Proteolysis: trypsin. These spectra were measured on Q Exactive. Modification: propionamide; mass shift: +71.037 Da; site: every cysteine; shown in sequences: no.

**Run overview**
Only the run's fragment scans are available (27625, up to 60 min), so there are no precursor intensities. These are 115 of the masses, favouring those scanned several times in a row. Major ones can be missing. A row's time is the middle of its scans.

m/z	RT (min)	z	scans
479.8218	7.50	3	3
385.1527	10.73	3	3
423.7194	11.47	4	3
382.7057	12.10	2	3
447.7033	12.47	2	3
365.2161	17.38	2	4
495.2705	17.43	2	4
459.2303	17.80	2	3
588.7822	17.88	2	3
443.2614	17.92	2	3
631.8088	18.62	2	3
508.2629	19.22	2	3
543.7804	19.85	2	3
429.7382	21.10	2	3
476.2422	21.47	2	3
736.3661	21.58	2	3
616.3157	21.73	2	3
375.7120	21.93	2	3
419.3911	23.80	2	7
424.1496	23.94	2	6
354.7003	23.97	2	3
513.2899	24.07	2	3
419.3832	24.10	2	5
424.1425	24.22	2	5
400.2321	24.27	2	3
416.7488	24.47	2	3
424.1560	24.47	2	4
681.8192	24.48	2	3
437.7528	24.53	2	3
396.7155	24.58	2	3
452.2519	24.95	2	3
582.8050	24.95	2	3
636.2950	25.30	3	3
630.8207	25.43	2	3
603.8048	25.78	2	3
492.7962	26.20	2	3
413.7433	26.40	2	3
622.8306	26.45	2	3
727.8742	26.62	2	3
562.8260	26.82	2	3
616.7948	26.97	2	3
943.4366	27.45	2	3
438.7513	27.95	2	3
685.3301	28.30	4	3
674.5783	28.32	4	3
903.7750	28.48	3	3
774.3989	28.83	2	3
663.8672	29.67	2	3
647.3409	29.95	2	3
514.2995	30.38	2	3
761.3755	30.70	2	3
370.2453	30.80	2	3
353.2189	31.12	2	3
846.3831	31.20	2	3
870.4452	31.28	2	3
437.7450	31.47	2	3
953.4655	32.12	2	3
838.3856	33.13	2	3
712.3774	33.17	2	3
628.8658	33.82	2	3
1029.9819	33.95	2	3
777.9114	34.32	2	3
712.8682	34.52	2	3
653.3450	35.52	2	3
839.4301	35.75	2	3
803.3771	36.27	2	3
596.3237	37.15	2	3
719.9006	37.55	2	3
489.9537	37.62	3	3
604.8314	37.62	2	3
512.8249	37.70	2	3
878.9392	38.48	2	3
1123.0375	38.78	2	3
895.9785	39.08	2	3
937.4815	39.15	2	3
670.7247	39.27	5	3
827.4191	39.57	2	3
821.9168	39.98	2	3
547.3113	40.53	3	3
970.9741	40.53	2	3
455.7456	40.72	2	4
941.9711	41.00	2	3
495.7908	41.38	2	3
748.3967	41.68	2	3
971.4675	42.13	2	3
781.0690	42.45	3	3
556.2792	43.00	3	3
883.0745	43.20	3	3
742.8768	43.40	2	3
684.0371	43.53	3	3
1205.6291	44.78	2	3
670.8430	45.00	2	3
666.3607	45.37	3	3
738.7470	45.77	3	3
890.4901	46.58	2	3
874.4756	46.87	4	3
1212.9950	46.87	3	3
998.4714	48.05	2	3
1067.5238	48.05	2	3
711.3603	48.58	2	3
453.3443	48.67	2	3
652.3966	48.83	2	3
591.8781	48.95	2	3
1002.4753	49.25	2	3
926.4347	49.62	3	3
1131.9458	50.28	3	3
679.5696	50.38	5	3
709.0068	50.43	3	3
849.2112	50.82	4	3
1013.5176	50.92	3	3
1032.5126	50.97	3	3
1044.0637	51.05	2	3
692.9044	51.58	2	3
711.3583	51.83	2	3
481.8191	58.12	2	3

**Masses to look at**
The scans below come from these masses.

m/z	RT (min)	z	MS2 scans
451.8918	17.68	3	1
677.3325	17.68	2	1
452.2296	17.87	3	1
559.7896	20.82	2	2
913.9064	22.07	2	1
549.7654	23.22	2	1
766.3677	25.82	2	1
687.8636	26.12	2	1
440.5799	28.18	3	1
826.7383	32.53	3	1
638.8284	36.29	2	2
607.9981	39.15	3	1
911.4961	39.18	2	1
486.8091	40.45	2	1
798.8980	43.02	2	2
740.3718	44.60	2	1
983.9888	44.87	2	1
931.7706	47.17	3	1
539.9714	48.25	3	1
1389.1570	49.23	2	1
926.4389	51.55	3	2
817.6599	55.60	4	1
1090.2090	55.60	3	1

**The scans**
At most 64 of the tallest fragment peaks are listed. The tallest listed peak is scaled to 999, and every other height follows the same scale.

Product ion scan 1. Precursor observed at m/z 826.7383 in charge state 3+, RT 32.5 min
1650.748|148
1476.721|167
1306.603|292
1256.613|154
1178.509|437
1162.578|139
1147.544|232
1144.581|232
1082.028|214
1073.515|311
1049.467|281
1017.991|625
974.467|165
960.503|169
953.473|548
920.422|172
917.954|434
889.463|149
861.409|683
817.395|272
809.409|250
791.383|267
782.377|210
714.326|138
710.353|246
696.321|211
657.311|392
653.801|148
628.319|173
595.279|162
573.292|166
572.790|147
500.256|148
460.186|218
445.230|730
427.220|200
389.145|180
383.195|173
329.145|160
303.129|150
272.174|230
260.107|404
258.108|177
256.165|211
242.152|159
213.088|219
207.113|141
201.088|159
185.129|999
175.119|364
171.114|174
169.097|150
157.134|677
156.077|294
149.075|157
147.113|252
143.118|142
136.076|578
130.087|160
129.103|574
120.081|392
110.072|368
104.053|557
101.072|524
Rank 1: LAMQEAIASSGLKEEEYQNNPR
P(correct): 99%
Close rivals: none in contention
Labelled peaks: b2 at 185.129; y15²⁺ at 861.409; a2 at 157.134; y18²⁺ at 1017.991; Imm-Y at 136.076; Imm-M at 104.053; y17²⁺ at 953.473; Imm-Q at 101.072; y9 at 1178.509; y16²⁺ at 917.954; int MQ at 260.107; y1 at 175.119; y19-NH3²⁺ at 1073.515; y10 at 1306.603; y8 at 1049.467; y6 at 791.383; y11²⁺ at 710.353; y20²⁺ at 1147.544; y2 at 272.174; int AMQE at 460.186; y19²⁺ at 1082.028; int AIA at 256.165; y13²⁺ at 782.377; int QE at 258.108; int GL at 171.114; y5 at 628.319; y7 at 920.422; y12 at 1476.721; int QEA at 329.145; int EA at 201.088; int ASSG at 303.129; y10²⁺ at 653.801; y4 at 500.256; int GL-CO at 143.118

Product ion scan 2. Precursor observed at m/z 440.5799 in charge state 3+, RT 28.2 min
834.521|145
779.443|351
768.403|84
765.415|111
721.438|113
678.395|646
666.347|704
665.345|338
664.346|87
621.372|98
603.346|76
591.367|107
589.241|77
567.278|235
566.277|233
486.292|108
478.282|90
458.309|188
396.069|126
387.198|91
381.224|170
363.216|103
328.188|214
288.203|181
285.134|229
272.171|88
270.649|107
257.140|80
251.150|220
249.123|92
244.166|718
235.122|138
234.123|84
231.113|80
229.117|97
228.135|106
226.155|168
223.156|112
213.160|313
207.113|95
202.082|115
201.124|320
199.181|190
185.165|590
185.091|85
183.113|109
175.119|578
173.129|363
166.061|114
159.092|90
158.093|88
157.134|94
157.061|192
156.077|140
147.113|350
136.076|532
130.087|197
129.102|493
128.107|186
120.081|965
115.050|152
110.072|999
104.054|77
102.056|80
Rank 1: SNFHLNLIHPK
P(correct): 99%
Close rivals: none in contention
Labelled peaks: Imm-H at 110.072; Imm-F at 120.081; y2 at 244.166; y1-H2O at 129.102; y1 at 147.113; y1-NH3 at 130.087; y3 at 381.224; y2-H2O at 226.155; y7 at 834.521; b2 at 202.082; y6 at 721.438; y8²⁺ at 486.292; y3-H2O at 363.216

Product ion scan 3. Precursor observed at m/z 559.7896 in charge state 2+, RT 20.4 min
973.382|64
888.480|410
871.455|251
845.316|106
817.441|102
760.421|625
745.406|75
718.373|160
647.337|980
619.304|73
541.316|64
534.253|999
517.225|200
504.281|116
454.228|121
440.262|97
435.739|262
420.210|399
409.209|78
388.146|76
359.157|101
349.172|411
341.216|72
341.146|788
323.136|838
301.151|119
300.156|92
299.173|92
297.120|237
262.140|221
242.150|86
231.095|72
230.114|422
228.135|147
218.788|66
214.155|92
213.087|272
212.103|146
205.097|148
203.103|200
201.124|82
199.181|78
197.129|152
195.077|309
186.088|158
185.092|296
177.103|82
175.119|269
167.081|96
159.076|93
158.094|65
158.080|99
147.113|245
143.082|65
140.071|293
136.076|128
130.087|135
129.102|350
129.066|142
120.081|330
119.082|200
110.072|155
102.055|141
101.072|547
Rank 1: ETQLINASDK
P(correct): 99%
Close rivals: none in contention
Labelled peaks: y5 at 534.253; y6 at 647.337; b3-H2O at 341.146; y7 at 760.421; Imm-Q at 101.072; int TQ at 230.114; y3 at 349.172; y8 at 888.480; y4 at 420.210; y1-H2O at 129.102; b2-H2O at 213.087; y8-H2O²⁺ at 435.739; y8-NH3 at 871.455; y1 at 147.113; y2 at 262.140; a2 at 203.103; y5-NH3 at 517.225; int NA at 186.088; int IN at 228.135; int TQ-H2O at 212.103; a1 at 102.055; y1-NH3 at 130.087; b4-H2O at 454.228; b3 at 359.157; int AS at 159.076; int INA at 299.173; int QL-CO at 214.155; int QL at 242.150; int NASD at 388.146; b2 at 231.095; int LIN at 341.216; int NA-CO at 158.094

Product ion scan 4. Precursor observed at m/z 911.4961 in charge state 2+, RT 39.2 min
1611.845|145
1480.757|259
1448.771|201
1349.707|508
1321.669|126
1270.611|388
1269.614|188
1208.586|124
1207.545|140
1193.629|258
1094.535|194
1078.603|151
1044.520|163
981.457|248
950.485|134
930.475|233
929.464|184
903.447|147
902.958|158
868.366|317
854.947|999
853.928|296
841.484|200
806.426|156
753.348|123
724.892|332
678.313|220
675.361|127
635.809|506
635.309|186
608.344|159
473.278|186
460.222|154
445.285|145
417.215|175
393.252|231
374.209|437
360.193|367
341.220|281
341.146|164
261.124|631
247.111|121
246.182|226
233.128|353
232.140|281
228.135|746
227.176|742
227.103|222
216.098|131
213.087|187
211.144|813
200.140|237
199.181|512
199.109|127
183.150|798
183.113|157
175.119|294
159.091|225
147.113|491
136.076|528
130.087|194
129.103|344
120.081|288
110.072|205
Rank 1: IPYVGVDKDNLSQFVK
P(correct): 99%
Close rivals: none in contention
Labelled peaks: y15²⁺ at 854.947; b2 at 211.144; a2 at 183.150; Imm-Y at 136.076; y12 at 1349.707; y1 at 147.113; b3 at 374.209; int PYV at 360.193; y1-H2O at 129.103; y13²⁺ at 724.892; Imm-F at 120.081; y10 at 1193.629; y3 at 393.252; y2 at 246.182; y13 at 1448.771; y1-NH3 at 130.087; b4 at 473.278; int PYVG at 417.215; y5 at 608.344; y14²⁺ at 806.426; y9 at 1078.603; y14 at 1611.845; a4 at 445.285; y8 at 950.485; y12²⁺ at 675.361

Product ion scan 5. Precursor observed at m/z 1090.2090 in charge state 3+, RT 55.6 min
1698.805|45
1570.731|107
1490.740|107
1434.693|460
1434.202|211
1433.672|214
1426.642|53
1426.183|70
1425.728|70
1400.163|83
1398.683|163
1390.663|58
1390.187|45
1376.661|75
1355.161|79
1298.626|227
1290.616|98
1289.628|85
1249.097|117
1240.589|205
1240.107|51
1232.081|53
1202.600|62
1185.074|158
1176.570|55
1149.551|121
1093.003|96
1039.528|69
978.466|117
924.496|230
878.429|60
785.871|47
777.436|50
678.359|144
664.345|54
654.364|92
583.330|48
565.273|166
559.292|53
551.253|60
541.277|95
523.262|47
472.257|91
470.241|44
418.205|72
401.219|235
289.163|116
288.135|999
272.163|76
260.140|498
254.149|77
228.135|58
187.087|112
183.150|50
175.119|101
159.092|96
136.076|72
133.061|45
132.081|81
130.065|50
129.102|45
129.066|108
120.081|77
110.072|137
Rank 1: TWIASLVQALNDKEQHGSSYDFVIFENR selected as M+1
P(correct): 99%
Close rivals: none in contention
Labelled peaks: b2 at 288.135; a2 at 260.140; y25²⁺+i at 1434.693; b3 at 401.219; y7 at 924.496; y22²⁺ at 1298.626; y12 at 1433.672; y25²⁺ at 1434.202; y21-NH3²⁺ at 1240.589; y4 at 565.273; y24²⁺ at 1398.683; y20²⁺ at 1185.074; y5 at 678.359; Imm-H at 110.072; y19²⁺ at 1149.551; y21²⁺ at 1249.097; y16²⁺ at 978.466; y2 at 289.163; y26²⁺ at 1490.740; y13 at 1570.731; y1 at 175.119; Imm-W at 159.092; y18²⁺ at 1093.003; b5-H2O at 541.277; b6-H2O at 654.364; b4 at 472.257; y10 at 1289.628; y23²⁺ at 1355.161; int IAS-H2O at 254.149; Imm-F at 120.081; int IAS at 272.163; y11 at 1376.661; Imm-Y at 136.076; y3 at 418.205; b25²⁺ at 1425.728; y8 at 1039.528; y9 at 1202.600; int VQ at 228.135; b5 at 559.292; y21-H2O²⁺ at 1240.107; y6 at 777.436; y13²⁺ at 785.871; int KEQH at 523.262; y14 at 1698.805; y24-NH3²⁺ at 1390.187

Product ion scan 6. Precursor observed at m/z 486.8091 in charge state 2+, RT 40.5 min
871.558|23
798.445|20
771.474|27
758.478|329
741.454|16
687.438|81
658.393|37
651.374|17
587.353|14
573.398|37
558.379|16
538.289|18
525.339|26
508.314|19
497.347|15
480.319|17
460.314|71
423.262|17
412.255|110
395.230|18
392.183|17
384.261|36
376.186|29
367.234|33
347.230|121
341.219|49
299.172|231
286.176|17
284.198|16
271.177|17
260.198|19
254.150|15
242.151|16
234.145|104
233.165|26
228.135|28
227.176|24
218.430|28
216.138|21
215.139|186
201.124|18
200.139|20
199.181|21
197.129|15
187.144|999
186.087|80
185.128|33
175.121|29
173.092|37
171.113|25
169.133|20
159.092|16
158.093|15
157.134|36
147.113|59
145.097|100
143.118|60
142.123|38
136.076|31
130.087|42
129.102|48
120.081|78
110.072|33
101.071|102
Rank 1: TLANLLLSK
P(correct): 99%
Close rivals: none in contention
Labelled peaks: a2 at 187.144; y7 at 758.478; int LAN at 299.172; b2 at 215.139; y3 at 347.230; int LANL at 412.255; y2 at 234.145; y6 at 687.438; int AN at 186.087; y4 at 460.314; y1 at 147.113; int NLL at 341.219; y1-H2O at 129.102; y1-NH3 at 130.087; y5 at 573.398; int LA-CO at 157.134; int LA at 185.128; int NL at 228.135; int LL at 227.176; y8 at 871.558; int LL-CO at 199.181; int NL-CO at 200.139; int LS at 201.124; b3 at 286.176; y7-NH3 at 741.454; b2-H2O at 197.129; int AN-CO at 158.093
Likely interfering peptide: TAFIDYLK, 2+, precursor 485.77. Ions: b2 at 173.092; y2 at 260.198; y3 at 423.262; y4 at 538.289; y5 at 651.374; y6 at 798.445

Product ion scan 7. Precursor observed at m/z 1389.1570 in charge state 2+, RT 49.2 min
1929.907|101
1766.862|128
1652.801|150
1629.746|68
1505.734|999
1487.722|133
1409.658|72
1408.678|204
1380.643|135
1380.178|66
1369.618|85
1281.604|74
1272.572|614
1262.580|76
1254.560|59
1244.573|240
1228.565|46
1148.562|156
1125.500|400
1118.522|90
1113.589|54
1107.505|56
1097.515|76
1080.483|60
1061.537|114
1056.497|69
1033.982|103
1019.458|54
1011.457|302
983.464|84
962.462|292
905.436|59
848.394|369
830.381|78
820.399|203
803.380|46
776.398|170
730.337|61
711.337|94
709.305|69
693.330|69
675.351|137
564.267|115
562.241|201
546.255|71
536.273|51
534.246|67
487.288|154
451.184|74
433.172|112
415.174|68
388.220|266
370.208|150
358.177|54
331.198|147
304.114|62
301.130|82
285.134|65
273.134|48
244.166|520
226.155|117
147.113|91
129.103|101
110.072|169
Rank 1: TDSFLFHYNFPPYSVGETGMVGSPK
P(correct): 99%
Close rivals: none in contention
Labelled peaks: y15 at 1505.734; b10 at 1272.572; y2 at 244.166; b9 at 1125.500; b7 at 848.394; b8 at 1011.457; y10 at 962.462; y4 at 388.220; a10 at 1244.573; y14 at 1408.678; a7 at 820.399; int FHYN at 562.241; y8 at 776.398; Imm-H at 110.072; y12 at 1148.562; y5 at 487.288; y16 at 1652.801; y4-H2O at 370.208; y3 at 331.198; y7 at 675.351; p-NH3²⁺ at 1380.643; y15-H2O at 1487.722; y2-H2O at 226.155; b5 at 564.267; y11 at 1061.537; b4-H2O at 433.172; y19²⁺ at 1033.982; y18 at 1929.907; y1-H2O at 129.103; b6 at 711.337; y1 at 147.113; b11 at 1369.618; a8 at 983.464; int HY at 301.130; b7-H2O at 830.381; b4 at 451.184; b5-H2O at 546.255; b6-H2O at 693.330; b13 at 1629.746; int HYN at 415.174; int FH at 285.134; b3 at 304.114; b19²⁺ at 1080.483; y9 at 905.436; b10-H2O at 1254.560; int PPY at 358.177; a5 at 536.273; int HY-CO at 273.134

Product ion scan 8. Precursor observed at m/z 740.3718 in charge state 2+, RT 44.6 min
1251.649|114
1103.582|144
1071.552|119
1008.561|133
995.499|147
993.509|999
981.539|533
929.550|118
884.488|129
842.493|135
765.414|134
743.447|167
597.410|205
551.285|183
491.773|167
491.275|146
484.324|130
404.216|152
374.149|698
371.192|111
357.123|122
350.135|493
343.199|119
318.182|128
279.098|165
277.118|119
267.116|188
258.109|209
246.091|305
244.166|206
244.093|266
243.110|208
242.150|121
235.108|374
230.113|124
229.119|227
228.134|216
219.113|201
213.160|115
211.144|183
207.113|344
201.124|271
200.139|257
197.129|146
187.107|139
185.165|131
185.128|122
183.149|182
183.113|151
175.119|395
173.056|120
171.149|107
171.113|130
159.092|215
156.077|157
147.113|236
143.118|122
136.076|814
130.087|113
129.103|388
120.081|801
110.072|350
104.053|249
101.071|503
Rank 1: MNQIPMTLFGAEK
P(correct): 99%
Close rivals: none in contention
Labelled peaks: y9 at 993.509; Imm-F at 120.081; b3 at 374.149; Imm-Q at 101.071; y1-H2O at 129.103; b2 at 246.091; Imm-M at 104.053; y1 at 147.113; int GAE at 258.109; y5 at 551.285; y4 at 404.216; y7 at 765.414; int LFG at 318.182; b3-NH3 at 357.123; y1-NH3 at 130.087

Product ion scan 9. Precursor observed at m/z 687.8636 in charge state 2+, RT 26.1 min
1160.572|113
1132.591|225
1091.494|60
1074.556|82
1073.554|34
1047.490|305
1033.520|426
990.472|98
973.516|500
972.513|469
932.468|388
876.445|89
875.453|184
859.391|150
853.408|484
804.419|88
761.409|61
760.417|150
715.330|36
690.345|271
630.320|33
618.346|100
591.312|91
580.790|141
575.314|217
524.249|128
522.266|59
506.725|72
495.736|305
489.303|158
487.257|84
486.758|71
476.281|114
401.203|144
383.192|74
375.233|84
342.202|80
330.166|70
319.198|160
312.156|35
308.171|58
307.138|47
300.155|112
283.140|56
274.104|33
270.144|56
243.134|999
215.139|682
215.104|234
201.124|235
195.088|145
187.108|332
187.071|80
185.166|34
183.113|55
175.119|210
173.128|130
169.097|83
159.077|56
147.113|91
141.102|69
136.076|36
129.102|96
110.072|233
Rank 1: IEVTGDAAEGITAK
P(correct): 99%
Close rivals: none in contention
Labelled peaks: b2 at 243.134; a2 at 215.139; y11 at 1033.520; y10 at 932.468; y2-NH3 at 201.124; y12 at 1132.591; y9 at 875.453; y3 at 319.198; y5 at 489.303; y8 at 760.417; int EGIT at 401.203; int EGI at 300.155; y6 at 618.346; y1-H2O at 129.102; y1 at 147.113; b3 at 342.202; int EVT at 330.166; int EVT-H2O at 312.156; int TGD at 274.104
Likely interfering peptide: DVLGHYDAETVR, 2+, precursor 687.83. Ions: y1 at 175.119; b2 at 215.104; y3 at 375.233; b5 at 522.266; y5 at 575.314; y6 at 690.345; y7 at 853.408; y9 at 1047.490; y10 at 1160.572

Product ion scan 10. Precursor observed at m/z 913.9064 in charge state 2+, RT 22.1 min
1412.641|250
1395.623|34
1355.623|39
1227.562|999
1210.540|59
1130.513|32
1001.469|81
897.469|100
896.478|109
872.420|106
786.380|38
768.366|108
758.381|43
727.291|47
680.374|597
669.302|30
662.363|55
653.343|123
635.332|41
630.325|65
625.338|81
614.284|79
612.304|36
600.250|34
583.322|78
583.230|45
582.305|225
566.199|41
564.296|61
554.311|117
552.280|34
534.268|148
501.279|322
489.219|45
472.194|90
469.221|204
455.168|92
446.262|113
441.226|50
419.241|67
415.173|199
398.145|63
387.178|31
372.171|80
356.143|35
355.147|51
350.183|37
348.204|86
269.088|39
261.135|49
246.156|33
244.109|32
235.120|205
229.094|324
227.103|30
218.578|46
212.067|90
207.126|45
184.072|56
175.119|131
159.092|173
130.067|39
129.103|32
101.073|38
Rank 1: NNWGQPEENQEPSAAR
P(correct): 99%
Close rivals: none in contention
Labelled peaks: y11 at 1227.562; b2 at 229.094; y5 at 501.279; y13 at 1412.641; int WGQP at 469.221; b3 at 415.173; Imm-W at 159.092; y1 at 175.119; y8 at 872.420; b4-NH3 at 455.168; b2-NH3 at 212.067; b4 at 472.194; y9 at 1001.469; y11²⁺ at 614.284; y6 at 630.325; b3-NH3 at 398.145; y11-NH3 at 1210.540; int PEENQE at 727.291; b5-NH3 at 583.230; y7 at 758.381; y12 at 1355.623; int PEE at 356.143; y13-NH3 at 1395.623; b5 at 600.250; y2 at 246.156; y10 at 1130.513; int WG at 244.109; a3 at 387.178; int PE at 227.103

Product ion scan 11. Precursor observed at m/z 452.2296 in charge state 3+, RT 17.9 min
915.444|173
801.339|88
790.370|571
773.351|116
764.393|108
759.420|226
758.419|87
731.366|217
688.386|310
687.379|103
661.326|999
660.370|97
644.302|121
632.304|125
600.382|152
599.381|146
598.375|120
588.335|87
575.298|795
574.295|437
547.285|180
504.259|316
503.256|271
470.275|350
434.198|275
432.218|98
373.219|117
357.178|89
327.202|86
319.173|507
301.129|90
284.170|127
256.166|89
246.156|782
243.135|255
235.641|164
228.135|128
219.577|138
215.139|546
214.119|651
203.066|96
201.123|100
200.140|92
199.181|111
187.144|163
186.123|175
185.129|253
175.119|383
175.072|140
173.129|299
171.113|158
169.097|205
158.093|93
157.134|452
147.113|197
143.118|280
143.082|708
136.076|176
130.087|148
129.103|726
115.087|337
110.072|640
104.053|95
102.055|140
Rank 1: TDWPPALAAAADR
P(correct): 90%
Close rivals: none in contention
Labelled peaks: y6 at 574.295; y1 at 175.119; y5 at 503.256; y7 at 687.379; y4 at 432.218; y1-NH3 at 158.093; y8 at 758.419

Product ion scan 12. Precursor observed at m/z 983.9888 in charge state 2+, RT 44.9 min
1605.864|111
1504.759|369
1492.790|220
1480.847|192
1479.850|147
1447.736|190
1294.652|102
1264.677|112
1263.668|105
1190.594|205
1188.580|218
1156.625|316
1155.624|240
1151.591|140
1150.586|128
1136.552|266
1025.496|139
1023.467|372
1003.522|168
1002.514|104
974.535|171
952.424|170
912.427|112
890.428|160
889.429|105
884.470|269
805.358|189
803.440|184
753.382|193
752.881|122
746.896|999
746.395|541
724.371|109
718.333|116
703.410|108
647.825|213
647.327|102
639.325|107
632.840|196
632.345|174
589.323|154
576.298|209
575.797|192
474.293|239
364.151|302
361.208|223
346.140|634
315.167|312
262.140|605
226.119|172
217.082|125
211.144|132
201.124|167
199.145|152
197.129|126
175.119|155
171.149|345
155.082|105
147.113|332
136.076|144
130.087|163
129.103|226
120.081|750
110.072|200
Rank 1: DTFVGPTLIAFSHEHPGAA
P(correct): 99%
Close rivals: none in contention
Labelled peaks: Imm-F at 120.081; b3-H2O at 346.140; y10 at 1023.467; y15 at 1504.759; y4 at 315.167; b3 at 364.151; y11 at 1136.552; Imm-H at 110.072; y15²⁺+i at 753.382; y14 at 1447.736; y8 at 805.358; int PGA at 226.119; y9 at 952.424; b2 at 217.082; y15²⁺ at 752.881; b7 at 718.333; y14²⁺ at 724.371

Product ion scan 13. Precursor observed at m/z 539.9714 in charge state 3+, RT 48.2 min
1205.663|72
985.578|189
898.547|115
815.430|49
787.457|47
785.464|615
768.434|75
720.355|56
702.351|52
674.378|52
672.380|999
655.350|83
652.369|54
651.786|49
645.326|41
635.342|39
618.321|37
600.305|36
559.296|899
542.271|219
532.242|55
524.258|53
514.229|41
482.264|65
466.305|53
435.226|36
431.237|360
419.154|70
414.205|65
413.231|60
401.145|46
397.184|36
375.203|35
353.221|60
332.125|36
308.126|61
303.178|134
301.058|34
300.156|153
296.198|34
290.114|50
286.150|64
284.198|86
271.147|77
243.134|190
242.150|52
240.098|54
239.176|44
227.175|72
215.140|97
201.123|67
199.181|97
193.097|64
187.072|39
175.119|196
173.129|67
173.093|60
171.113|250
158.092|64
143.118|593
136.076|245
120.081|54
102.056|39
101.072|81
Rank 1: GLLEGYSILLQQQR
P(correct): 99%
Close rivals: none in contention
Labelled peaks: y5 at 672.380; y4 at 559.296; y6 at 785.464; a2 at 143.118; y3 at 431.237; b2 at 171.113; Imm-Y at 136.076; y4-NH3 at 542.271; y1 at 175.119; int LE at 243.134; y8 at 985.578; int LEG at 300.156; y2 at 303.178; y7 at 898.547; int LE-CO at 215.140; int LL-CO at 199.181; b3 at 284.198; y5-NH3 at 655.350; Imm-Q at 101.072; y6-NH3 at 768.434; int LL at 227.175; y10 at 1205.663; int SI-CO at 173.129; int SI at 201.123; y1-NH3 at 158.092; y2-NH3 at 286.150; int GYS at 308.126; b7 at 720.355; int LQ at 242.150; b7-H2O at 702.351; int GYS-H2O at 290.114; b8-H2O at 815.430; Imm-E at 102.056; int EG at 187.072

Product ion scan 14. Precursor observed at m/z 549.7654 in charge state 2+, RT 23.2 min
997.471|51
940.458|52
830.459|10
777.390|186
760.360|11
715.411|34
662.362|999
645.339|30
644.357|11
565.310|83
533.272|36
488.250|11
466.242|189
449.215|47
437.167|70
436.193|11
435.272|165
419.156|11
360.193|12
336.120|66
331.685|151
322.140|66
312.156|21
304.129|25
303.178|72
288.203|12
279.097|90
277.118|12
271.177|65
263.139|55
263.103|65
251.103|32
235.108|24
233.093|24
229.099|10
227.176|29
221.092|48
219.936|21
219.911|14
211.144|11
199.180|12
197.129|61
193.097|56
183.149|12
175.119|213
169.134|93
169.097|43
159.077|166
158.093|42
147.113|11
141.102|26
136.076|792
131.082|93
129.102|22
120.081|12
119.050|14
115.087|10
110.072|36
Rank 1: TGYDPVYGAR
P(correct): 99%
Close rivals: none in contention
Labelled peaks: y6 at 662.362; Imm-Y at 136.076; y1 at 175.119; y4 at 466.242; y7 at 777.390; b2 at 159.077; y6²⁺ at 331.685; int PV-CO at 169.134; a2 at 131.082; int YD at 279.097; y5 at 565.310; y3 at 303.178; b4 at 437.167; b3 at 322.140; int GYD at 336.120; int PV at 197.129; int GY-CO at 193.097; int VY at 263.139; y8 at 940.458; y9 at 997.471; int GY at 221.092; y4-NH3 at 449.215; y1-NH3 at 158.093; int YD-CO at 251.103; y6-NH3 at 645.339; b3-H2O at 304.129; int DPV at 312.156; int PVY at 360.193; y7-NH3 at 760.360; int PVYGA at 488.250; b4-H2O at 419.156

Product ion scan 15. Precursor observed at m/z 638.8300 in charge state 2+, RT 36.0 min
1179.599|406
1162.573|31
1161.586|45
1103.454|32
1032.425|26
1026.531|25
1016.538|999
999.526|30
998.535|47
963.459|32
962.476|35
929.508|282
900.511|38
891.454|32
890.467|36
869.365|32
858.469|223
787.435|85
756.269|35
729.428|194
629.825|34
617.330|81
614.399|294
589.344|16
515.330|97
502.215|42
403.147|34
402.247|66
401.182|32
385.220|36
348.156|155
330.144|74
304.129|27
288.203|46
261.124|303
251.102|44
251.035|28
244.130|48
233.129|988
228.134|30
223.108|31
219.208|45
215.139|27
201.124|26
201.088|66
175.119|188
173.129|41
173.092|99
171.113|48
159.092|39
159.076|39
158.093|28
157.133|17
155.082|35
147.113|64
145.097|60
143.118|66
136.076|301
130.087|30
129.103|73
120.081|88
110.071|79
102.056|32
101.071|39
Rank 1: PYSAEDVINLR
P(correct): 99%
Close rivals: none in contention
Labelled peaks: y9 at 1016.538; a2 at 233.129; y10 at 1179.599; b2 at 261.124; Imm-Y at 136.076; y5 at 614.399; y8 at 929.508; y7 at 858.469; y6 at 729.428; y1 at 175.119; b3 at 348.156; int AE-CO at 173.092; y4 at 515.330; b3-H2O at 330.144; int AE at 201.088; y3 at 402.247; y9-H2O at 998.535; y2 at 288.203; y10-H2O at 1161.586; int YS at 251.102; int SA at 159.076; y3-NH3 at 385.220; p-H2O²⁺ at 629.825; int SAED at 403.147; Imm-E at 102.056; b4-H2O at 401.182; int YS-CO at 223.108; y10-NH3 at 1162.573; int IN at 228.134; y1-NH3 at 158.093

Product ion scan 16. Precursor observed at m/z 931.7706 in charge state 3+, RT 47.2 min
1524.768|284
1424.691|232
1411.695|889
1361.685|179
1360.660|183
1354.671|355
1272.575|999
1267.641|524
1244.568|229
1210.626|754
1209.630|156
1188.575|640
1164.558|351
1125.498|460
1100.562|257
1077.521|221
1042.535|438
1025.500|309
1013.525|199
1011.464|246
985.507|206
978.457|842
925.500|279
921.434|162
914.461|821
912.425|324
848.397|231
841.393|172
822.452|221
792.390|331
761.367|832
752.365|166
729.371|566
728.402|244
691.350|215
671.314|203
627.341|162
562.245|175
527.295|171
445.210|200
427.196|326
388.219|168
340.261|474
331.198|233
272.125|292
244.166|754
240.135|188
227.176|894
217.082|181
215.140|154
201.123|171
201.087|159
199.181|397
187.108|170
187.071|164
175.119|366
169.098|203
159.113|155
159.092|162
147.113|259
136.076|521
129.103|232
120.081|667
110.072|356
Compared with scan 7, this peptide measures about 15.99 Da heavier. Recurring here: that scan's b7, b8, b9, b10, y1, y2, y3 and y4. Shifted by that mass: that scan's y7 to 691.350, y8 to 792.390, y9 to 921.434, y10 to 978.457, y11 to 1077.521.
Rank 1: TDSFLFHYNFPPYSVGETGM(+15.99)VGSPK
P(correct): 99%
Close rivals: none in contention
Labelled peaks: b10 at 1272.575; y10 at 978.457; y15²⁺ at 761.367; y10-CH4SO at 914.461; y2 at 244.166; Imm-F at 120.081; y15-CH4SO²⁺ at 729.371; Imm-Y at 136.076; b9 at 1125.498; Imm-H at 110.072; y12 at 1164.558; y8 at 792.390; y1 at 147.113; y12-CH4SO at 1100.562; b8 at 1011.464; y3 at 331.198; y1-H2O at 129.103; y14 at 1424.691; b7 at 848.397; a10 at 1244.568; y11 at 1077.521; y7 at 691.350; int PPYS at 445.210; y11-CH4SO at 1013.525; b2 at 217.082; int FHYN at 562.245; y4 at 388.219; y15-H2O²⁺ at 752.365; y9 at 921.434
Likely interfering peptide: LLILGSGPAGYTAAVYAAR, 2+, precursor 932.53. Ions: y1 at 175.119; b2 at 227.176; b3 at 340.261; y8 at 822.452; y9 at 985.507; y10 at 1042.535; y12 at 1210.626; y13 at 1267.641; y14 at 1354.671; y15 at 1411.695

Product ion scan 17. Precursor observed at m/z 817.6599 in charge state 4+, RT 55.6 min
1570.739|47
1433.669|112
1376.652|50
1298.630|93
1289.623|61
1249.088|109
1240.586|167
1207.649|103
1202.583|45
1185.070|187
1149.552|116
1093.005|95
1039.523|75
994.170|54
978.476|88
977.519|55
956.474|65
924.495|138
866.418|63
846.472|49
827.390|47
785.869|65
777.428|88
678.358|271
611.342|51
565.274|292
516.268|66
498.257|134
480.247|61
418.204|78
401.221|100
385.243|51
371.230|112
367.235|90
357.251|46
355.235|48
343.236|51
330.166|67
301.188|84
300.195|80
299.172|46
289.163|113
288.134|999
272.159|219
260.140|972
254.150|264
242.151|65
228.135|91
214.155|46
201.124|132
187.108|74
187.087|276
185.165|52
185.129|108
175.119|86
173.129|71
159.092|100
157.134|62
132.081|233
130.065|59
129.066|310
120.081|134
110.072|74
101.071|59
Rank 1: TWIASLVQALNDKEQHGSSYDFVIFENR
P(correct): 99%
Close rivals: none in contention
Labelled peaks: b2 at 288.134; a2 at 260.140; y4 at 565.274; y5 at 678.358; int IAS-H2O at 254.150; int IAS at 272.159; y20²⁺ at 1185.070; y21-NH3²⁺ at 1240.586; y7 at 924.495; Imm-F at 120.081; int SL at 201.124; y19²⁺ at 1149.552; y2 at 289.163; y12 at 1433.669; int ASLV at 371.230; y21²⁺ at 1249.088; int IA at 185.129; Imm-W at 159.092; b3 at 401.221; y18²⁺ at 1093.005; y22²⁺ at 1298.630; int VQ at 228.135; y6 at 777.428; y16²⁺ at 978.476; y1 at 175.119; int SLV at 300.195; y3 at 418.204; y8 at 1039.523; Imm-H at 110.072; int SL-CO at 173.129; y25³⁺ at 956.474; y13²⁺ at 785.869; int IA-CO at 157.134; y10 at 1289.623; Imm-Q at 101.071; y26³⁺ at 994.170; int IASL at 385.243; y11 at 1376.652; y13 at 1570.739; int VQA at 299.172; y9 at 1202.583

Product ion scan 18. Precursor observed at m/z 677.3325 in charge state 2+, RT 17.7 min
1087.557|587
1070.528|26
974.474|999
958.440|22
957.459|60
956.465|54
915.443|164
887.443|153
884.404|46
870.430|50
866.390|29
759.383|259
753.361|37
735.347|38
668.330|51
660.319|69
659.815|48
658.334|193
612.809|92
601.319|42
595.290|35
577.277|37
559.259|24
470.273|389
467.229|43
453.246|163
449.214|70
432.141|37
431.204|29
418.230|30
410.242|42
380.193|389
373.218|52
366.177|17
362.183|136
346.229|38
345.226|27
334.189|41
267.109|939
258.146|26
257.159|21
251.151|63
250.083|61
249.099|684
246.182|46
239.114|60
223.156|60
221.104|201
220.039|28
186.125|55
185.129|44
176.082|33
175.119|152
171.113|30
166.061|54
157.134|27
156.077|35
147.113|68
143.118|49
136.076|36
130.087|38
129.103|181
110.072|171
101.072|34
Rank 1: EHISQTGMPPTR
P(correct): 99%
Close rivals: none in contention
Labelled peaks: y9 at 974.474; b2 at 267.109; b2-H2O at 249.099; y10 at 1087.557; b3 at 380.193; y4 at 470.273; y7 at 759.383; y6 at 658.334; Imm-H at 110.072; y4-NH3 at 453.246; y8 at 887.443; y1 at 175.119; b3-H2O at 362.183; y11²⁺ at 612.809; b4-H2O at 449.214; int HI at 251.151; y9-NH3 at 957.459; int HI-CO at 223.156; a2 at 239.114; y9-H2O at 956.465; y3 at 373.218; p-H2O²⁺ at 668.330; b8 at 884.404; b4 at 467.229; y5 at 601.319; b7-H2O at 735.347; b5-H2O at 577.277; b7 at 753.361; b5 at 595.290; Imm-Q at 101.072; b8-H2O at 866.390; y10-NH3 at 1070.528

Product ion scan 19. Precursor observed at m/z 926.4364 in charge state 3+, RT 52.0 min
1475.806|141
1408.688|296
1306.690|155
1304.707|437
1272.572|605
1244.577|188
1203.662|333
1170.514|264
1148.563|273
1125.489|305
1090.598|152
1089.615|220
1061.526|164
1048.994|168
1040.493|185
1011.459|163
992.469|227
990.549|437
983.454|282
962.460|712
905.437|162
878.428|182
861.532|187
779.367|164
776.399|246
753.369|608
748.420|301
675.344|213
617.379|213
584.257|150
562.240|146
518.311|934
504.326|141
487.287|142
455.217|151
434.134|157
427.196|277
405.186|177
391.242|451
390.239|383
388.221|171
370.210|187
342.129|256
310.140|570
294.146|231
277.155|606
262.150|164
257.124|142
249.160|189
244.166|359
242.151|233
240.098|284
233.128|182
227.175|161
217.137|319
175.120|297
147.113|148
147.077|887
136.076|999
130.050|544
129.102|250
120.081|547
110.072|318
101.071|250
Same neutral mass as scan 7, in a different charge state, but 3 min later. Shared peaks include scan 7's y5, y7, y8, y9, y10, y11, y12 and y14.
Rank 1: TDSFLFHYNFPPYSVGETGMVGSPK
P(correct): 99%
Close rivals: none in contention
Labelled peaks: Imm-Y at 136.076; y10 at 962.460; y15²⁺ at 753.369; b10 at 1272.572; Imm-F at 120.081; y2 at 244.166; Imm-H at 110.072; b9 at 1125.489; y14 at 1408.688; y12 at 1148.563; y1-H2O at 129.102; y8 at 776.399; y7 at 675.344; a10 at 1244.577; y4-H2O at 370.210; y4 at 388.221; y11 at 1061.526; b8 at 1011.459; y9 at 905.437; y1 at 147.113; int FHYN at 562.240; y5 at 487.287

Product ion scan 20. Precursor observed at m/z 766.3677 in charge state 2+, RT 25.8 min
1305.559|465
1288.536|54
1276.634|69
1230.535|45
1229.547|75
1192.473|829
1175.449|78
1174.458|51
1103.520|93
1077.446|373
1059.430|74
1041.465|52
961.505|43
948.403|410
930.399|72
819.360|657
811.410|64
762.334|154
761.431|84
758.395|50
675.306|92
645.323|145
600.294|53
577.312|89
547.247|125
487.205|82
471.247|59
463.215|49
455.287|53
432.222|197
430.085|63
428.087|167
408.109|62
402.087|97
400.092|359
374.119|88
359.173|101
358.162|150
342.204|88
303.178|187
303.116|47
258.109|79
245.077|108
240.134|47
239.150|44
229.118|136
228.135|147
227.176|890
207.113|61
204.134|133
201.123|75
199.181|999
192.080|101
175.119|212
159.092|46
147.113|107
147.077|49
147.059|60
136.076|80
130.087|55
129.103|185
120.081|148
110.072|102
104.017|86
Rank 1: LLIDEEGSQDEQR
P(correct): 99%
Close rivals: none in contention
Labelled peaks: a2 at 199.181; b2 at 227.176; y10 at 1192.473; y7 at 819.360; y11 at 1305.559; y8 at 948.403; y9 at 1077.446; y1 at 175.119; y3 at 432.222; y2 at 303.178; y6 at 762.334; int IDE at 358.162; int ID at 229.118; y4 at 547.247; int DE at 245.077; y5 at 675.306; int LID at 342.204; int DEE at 374.119; int IDEE at 487.205; int EQ at 258.109; y10-NH3 at 1175.449; b11 at 1229.547; int ID-CO at 201.123; y9-H2O at 1059.430; y8-H2O at 930.399; int LIDE at 471.247; y11-NH3 at 1288.536; b4 at 455.287; y10-H2O at 1174.458

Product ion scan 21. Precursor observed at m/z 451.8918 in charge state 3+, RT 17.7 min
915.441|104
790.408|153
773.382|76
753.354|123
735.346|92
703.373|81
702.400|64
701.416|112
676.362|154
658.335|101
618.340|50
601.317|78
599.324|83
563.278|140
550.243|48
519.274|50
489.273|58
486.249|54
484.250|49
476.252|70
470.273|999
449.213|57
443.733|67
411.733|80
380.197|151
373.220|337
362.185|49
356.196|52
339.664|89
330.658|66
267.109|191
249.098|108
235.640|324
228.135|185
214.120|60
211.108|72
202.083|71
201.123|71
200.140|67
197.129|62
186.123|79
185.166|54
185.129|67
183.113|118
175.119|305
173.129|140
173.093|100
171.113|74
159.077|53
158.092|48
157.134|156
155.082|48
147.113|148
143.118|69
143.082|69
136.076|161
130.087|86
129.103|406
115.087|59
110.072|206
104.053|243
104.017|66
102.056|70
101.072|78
Same neutral mass as scan 18, in a different charge state and at about the same time. Shared peaks include that scan's b2, b3, b7, y1, y3, y4, y5 and y6.
Rank 1: EHISQTGMPPTR
P(correct): 99%
Close rivals: none in contention
Labelled peaks: y4 at 470.273; y3 at 373.220; y4²⁺ at 235.640; y1 at 175.119; Imm-M at 104.053; Imm-H at 110.072; b2 at 267.109; b3 at 380.197; int IS-CO at 173.129; b7 at 753.354; int IS-H2O at 183.113; b2-H2O at 249.098; y6 at 658.335; b7-H2O at 735.346; b6-H2O²⁺ at 339.664; Imm-Q at 101.072; y5 at 601.317; int IS at 201.123; a1 at 102.056; b4-H2O at 449.213; int TG at 159.077; y3-NH3 at 356.196; b3-H2O at 362.185; y1-NH3 at 158.092

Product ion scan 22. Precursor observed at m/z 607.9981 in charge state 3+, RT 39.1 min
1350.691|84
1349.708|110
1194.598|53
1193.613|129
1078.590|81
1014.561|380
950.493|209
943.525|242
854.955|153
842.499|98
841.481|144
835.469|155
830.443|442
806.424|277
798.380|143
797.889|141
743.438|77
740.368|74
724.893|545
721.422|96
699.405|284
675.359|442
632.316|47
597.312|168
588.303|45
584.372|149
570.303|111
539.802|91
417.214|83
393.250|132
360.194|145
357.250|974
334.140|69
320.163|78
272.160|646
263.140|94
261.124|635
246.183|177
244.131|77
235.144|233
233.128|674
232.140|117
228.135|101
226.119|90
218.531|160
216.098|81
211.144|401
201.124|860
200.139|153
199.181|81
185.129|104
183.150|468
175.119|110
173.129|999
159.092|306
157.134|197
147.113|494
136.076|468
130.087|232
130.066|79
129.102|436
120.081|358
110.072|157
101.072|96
The same neutral mass as scan 4, at another charge and at about the same time. The peaks in common include that scan's y8, y9, y10, y12, y12²⁺, y13²⁺, y14²⁺ and y15²⁺.
Rank 1: IPYVGVDKDNLSQFVK
P(correct): 99%
Close rivals: none in contention
Labelled peaks: y13²⁺ at 724.893; y1 at 147.113; a2 at 183.150; Imm-Y at 136.076; y12²⁺ at 675.359; y1-H2O at 129.102; b2 at 211.144; Imm-F at 120.081; y14²⁺ at 806.424; y1-NH3 at 130.087; y8 at 950.493; y2 at 246.183; y10²⁺ at 597.312; y7 at 835.469; y15²⁺ at 854.955; int PYV at 360.194; y3 at 393.250; y10 at 1193.613; y15³⁺ at 570.303; y12 at 1349.708; y6 at 721.422; Imm-Q at 101.072; y9²⁺ at 539.802; int PYVG at 417.214; y9 at 1078.590; int YVG at 320.163; y10-H2O²⁺ at 588.303

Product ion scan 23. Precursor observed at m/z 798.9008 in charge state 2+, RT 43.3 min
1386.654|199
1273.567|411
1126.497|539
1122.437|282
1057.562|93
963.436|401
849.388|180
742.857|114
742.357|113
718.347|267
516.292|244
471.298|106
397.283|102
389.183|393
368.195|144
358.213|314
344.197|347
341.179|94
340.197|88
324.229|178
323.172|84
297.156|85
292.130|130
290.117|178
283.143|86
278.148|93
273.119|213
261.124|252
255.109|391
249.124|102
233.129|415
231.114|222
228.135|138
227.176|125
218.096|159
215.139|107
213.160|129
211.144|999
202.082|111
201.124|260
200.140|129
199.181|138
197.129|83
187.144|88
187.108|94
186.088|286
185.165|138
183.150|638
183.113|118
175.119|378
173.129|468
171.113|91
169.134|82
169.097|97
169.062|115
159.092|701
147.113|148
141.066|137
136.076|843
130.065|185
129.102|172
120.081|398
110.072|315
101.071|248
Rank 1: LPLFYNMSDVNQR
P(correct): 99%
Close rivals: none in contention
Labelled peaks: b2 at 211.144; Imm-Y at 136.076; a2 at 183.150; y9 at 1126.497; y10 at 1273.567; y8 at 963.436; Imm-F at 120.081; y1 at 175.119; int PLF at 358.213; y6 at 718.347; Imm-Q at 101.071; y4 at 516.292; y11 at 1386.654; y7 at 849.388; b3 at 324.229; y12²⁺+i at 742.857; y12²⁺ at 742.357; b4 at 471.298

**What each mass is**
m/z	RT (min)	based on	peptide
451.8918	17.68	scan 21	EHISQTGMPPTR
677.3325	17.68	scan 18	EHISQTGMPPTR
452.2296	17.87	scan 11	TDWPPALAAAADR
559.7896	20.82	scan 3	ETQLINASDK
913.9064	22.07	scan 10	NNWGQPEENQEPSAAR
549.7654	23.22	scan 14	TGYDPVYGAR
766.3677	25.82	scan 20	LLIDEEGSQDEQR
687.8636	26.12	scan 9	IEVTGDAAEGITAK
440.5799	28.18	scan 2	SNFHLNLIHPK
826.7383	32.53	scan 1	LAMQEAIASSGLKEEEYQNNPR
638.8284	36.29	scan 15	PYSAEDVINLR
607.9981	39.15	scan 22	IPYVGVDKDNLSQFVK
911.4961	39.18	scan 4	IPYVGVDKDNLSQFVK
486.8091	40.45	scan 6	TLANLLLSK
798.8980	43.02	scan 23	LPLFYNMSDVNQR
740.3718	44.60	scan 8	MNQIPMTLFGAEK
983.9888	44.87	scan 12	DTFVGPTLIAFSHEHPGAA
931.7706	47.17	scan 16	TDSFLFHYNFPPYSVGETGM(+15.99)VGSPK
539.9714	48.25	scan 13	GLLEGYSILLQQQR
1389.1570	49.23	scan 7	TDSFLFHYNFPPYSVGETGMVGSPK
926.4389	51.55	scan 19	TDSFLFHYNFPPYSVGETGMVGSPK
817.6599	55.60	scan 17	TWIASLVQALNDKEQHGSSYDFVIFENR
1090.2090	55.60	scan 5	TWIASLVQALNDKEQHGSSYDFVIFENR selected as M+1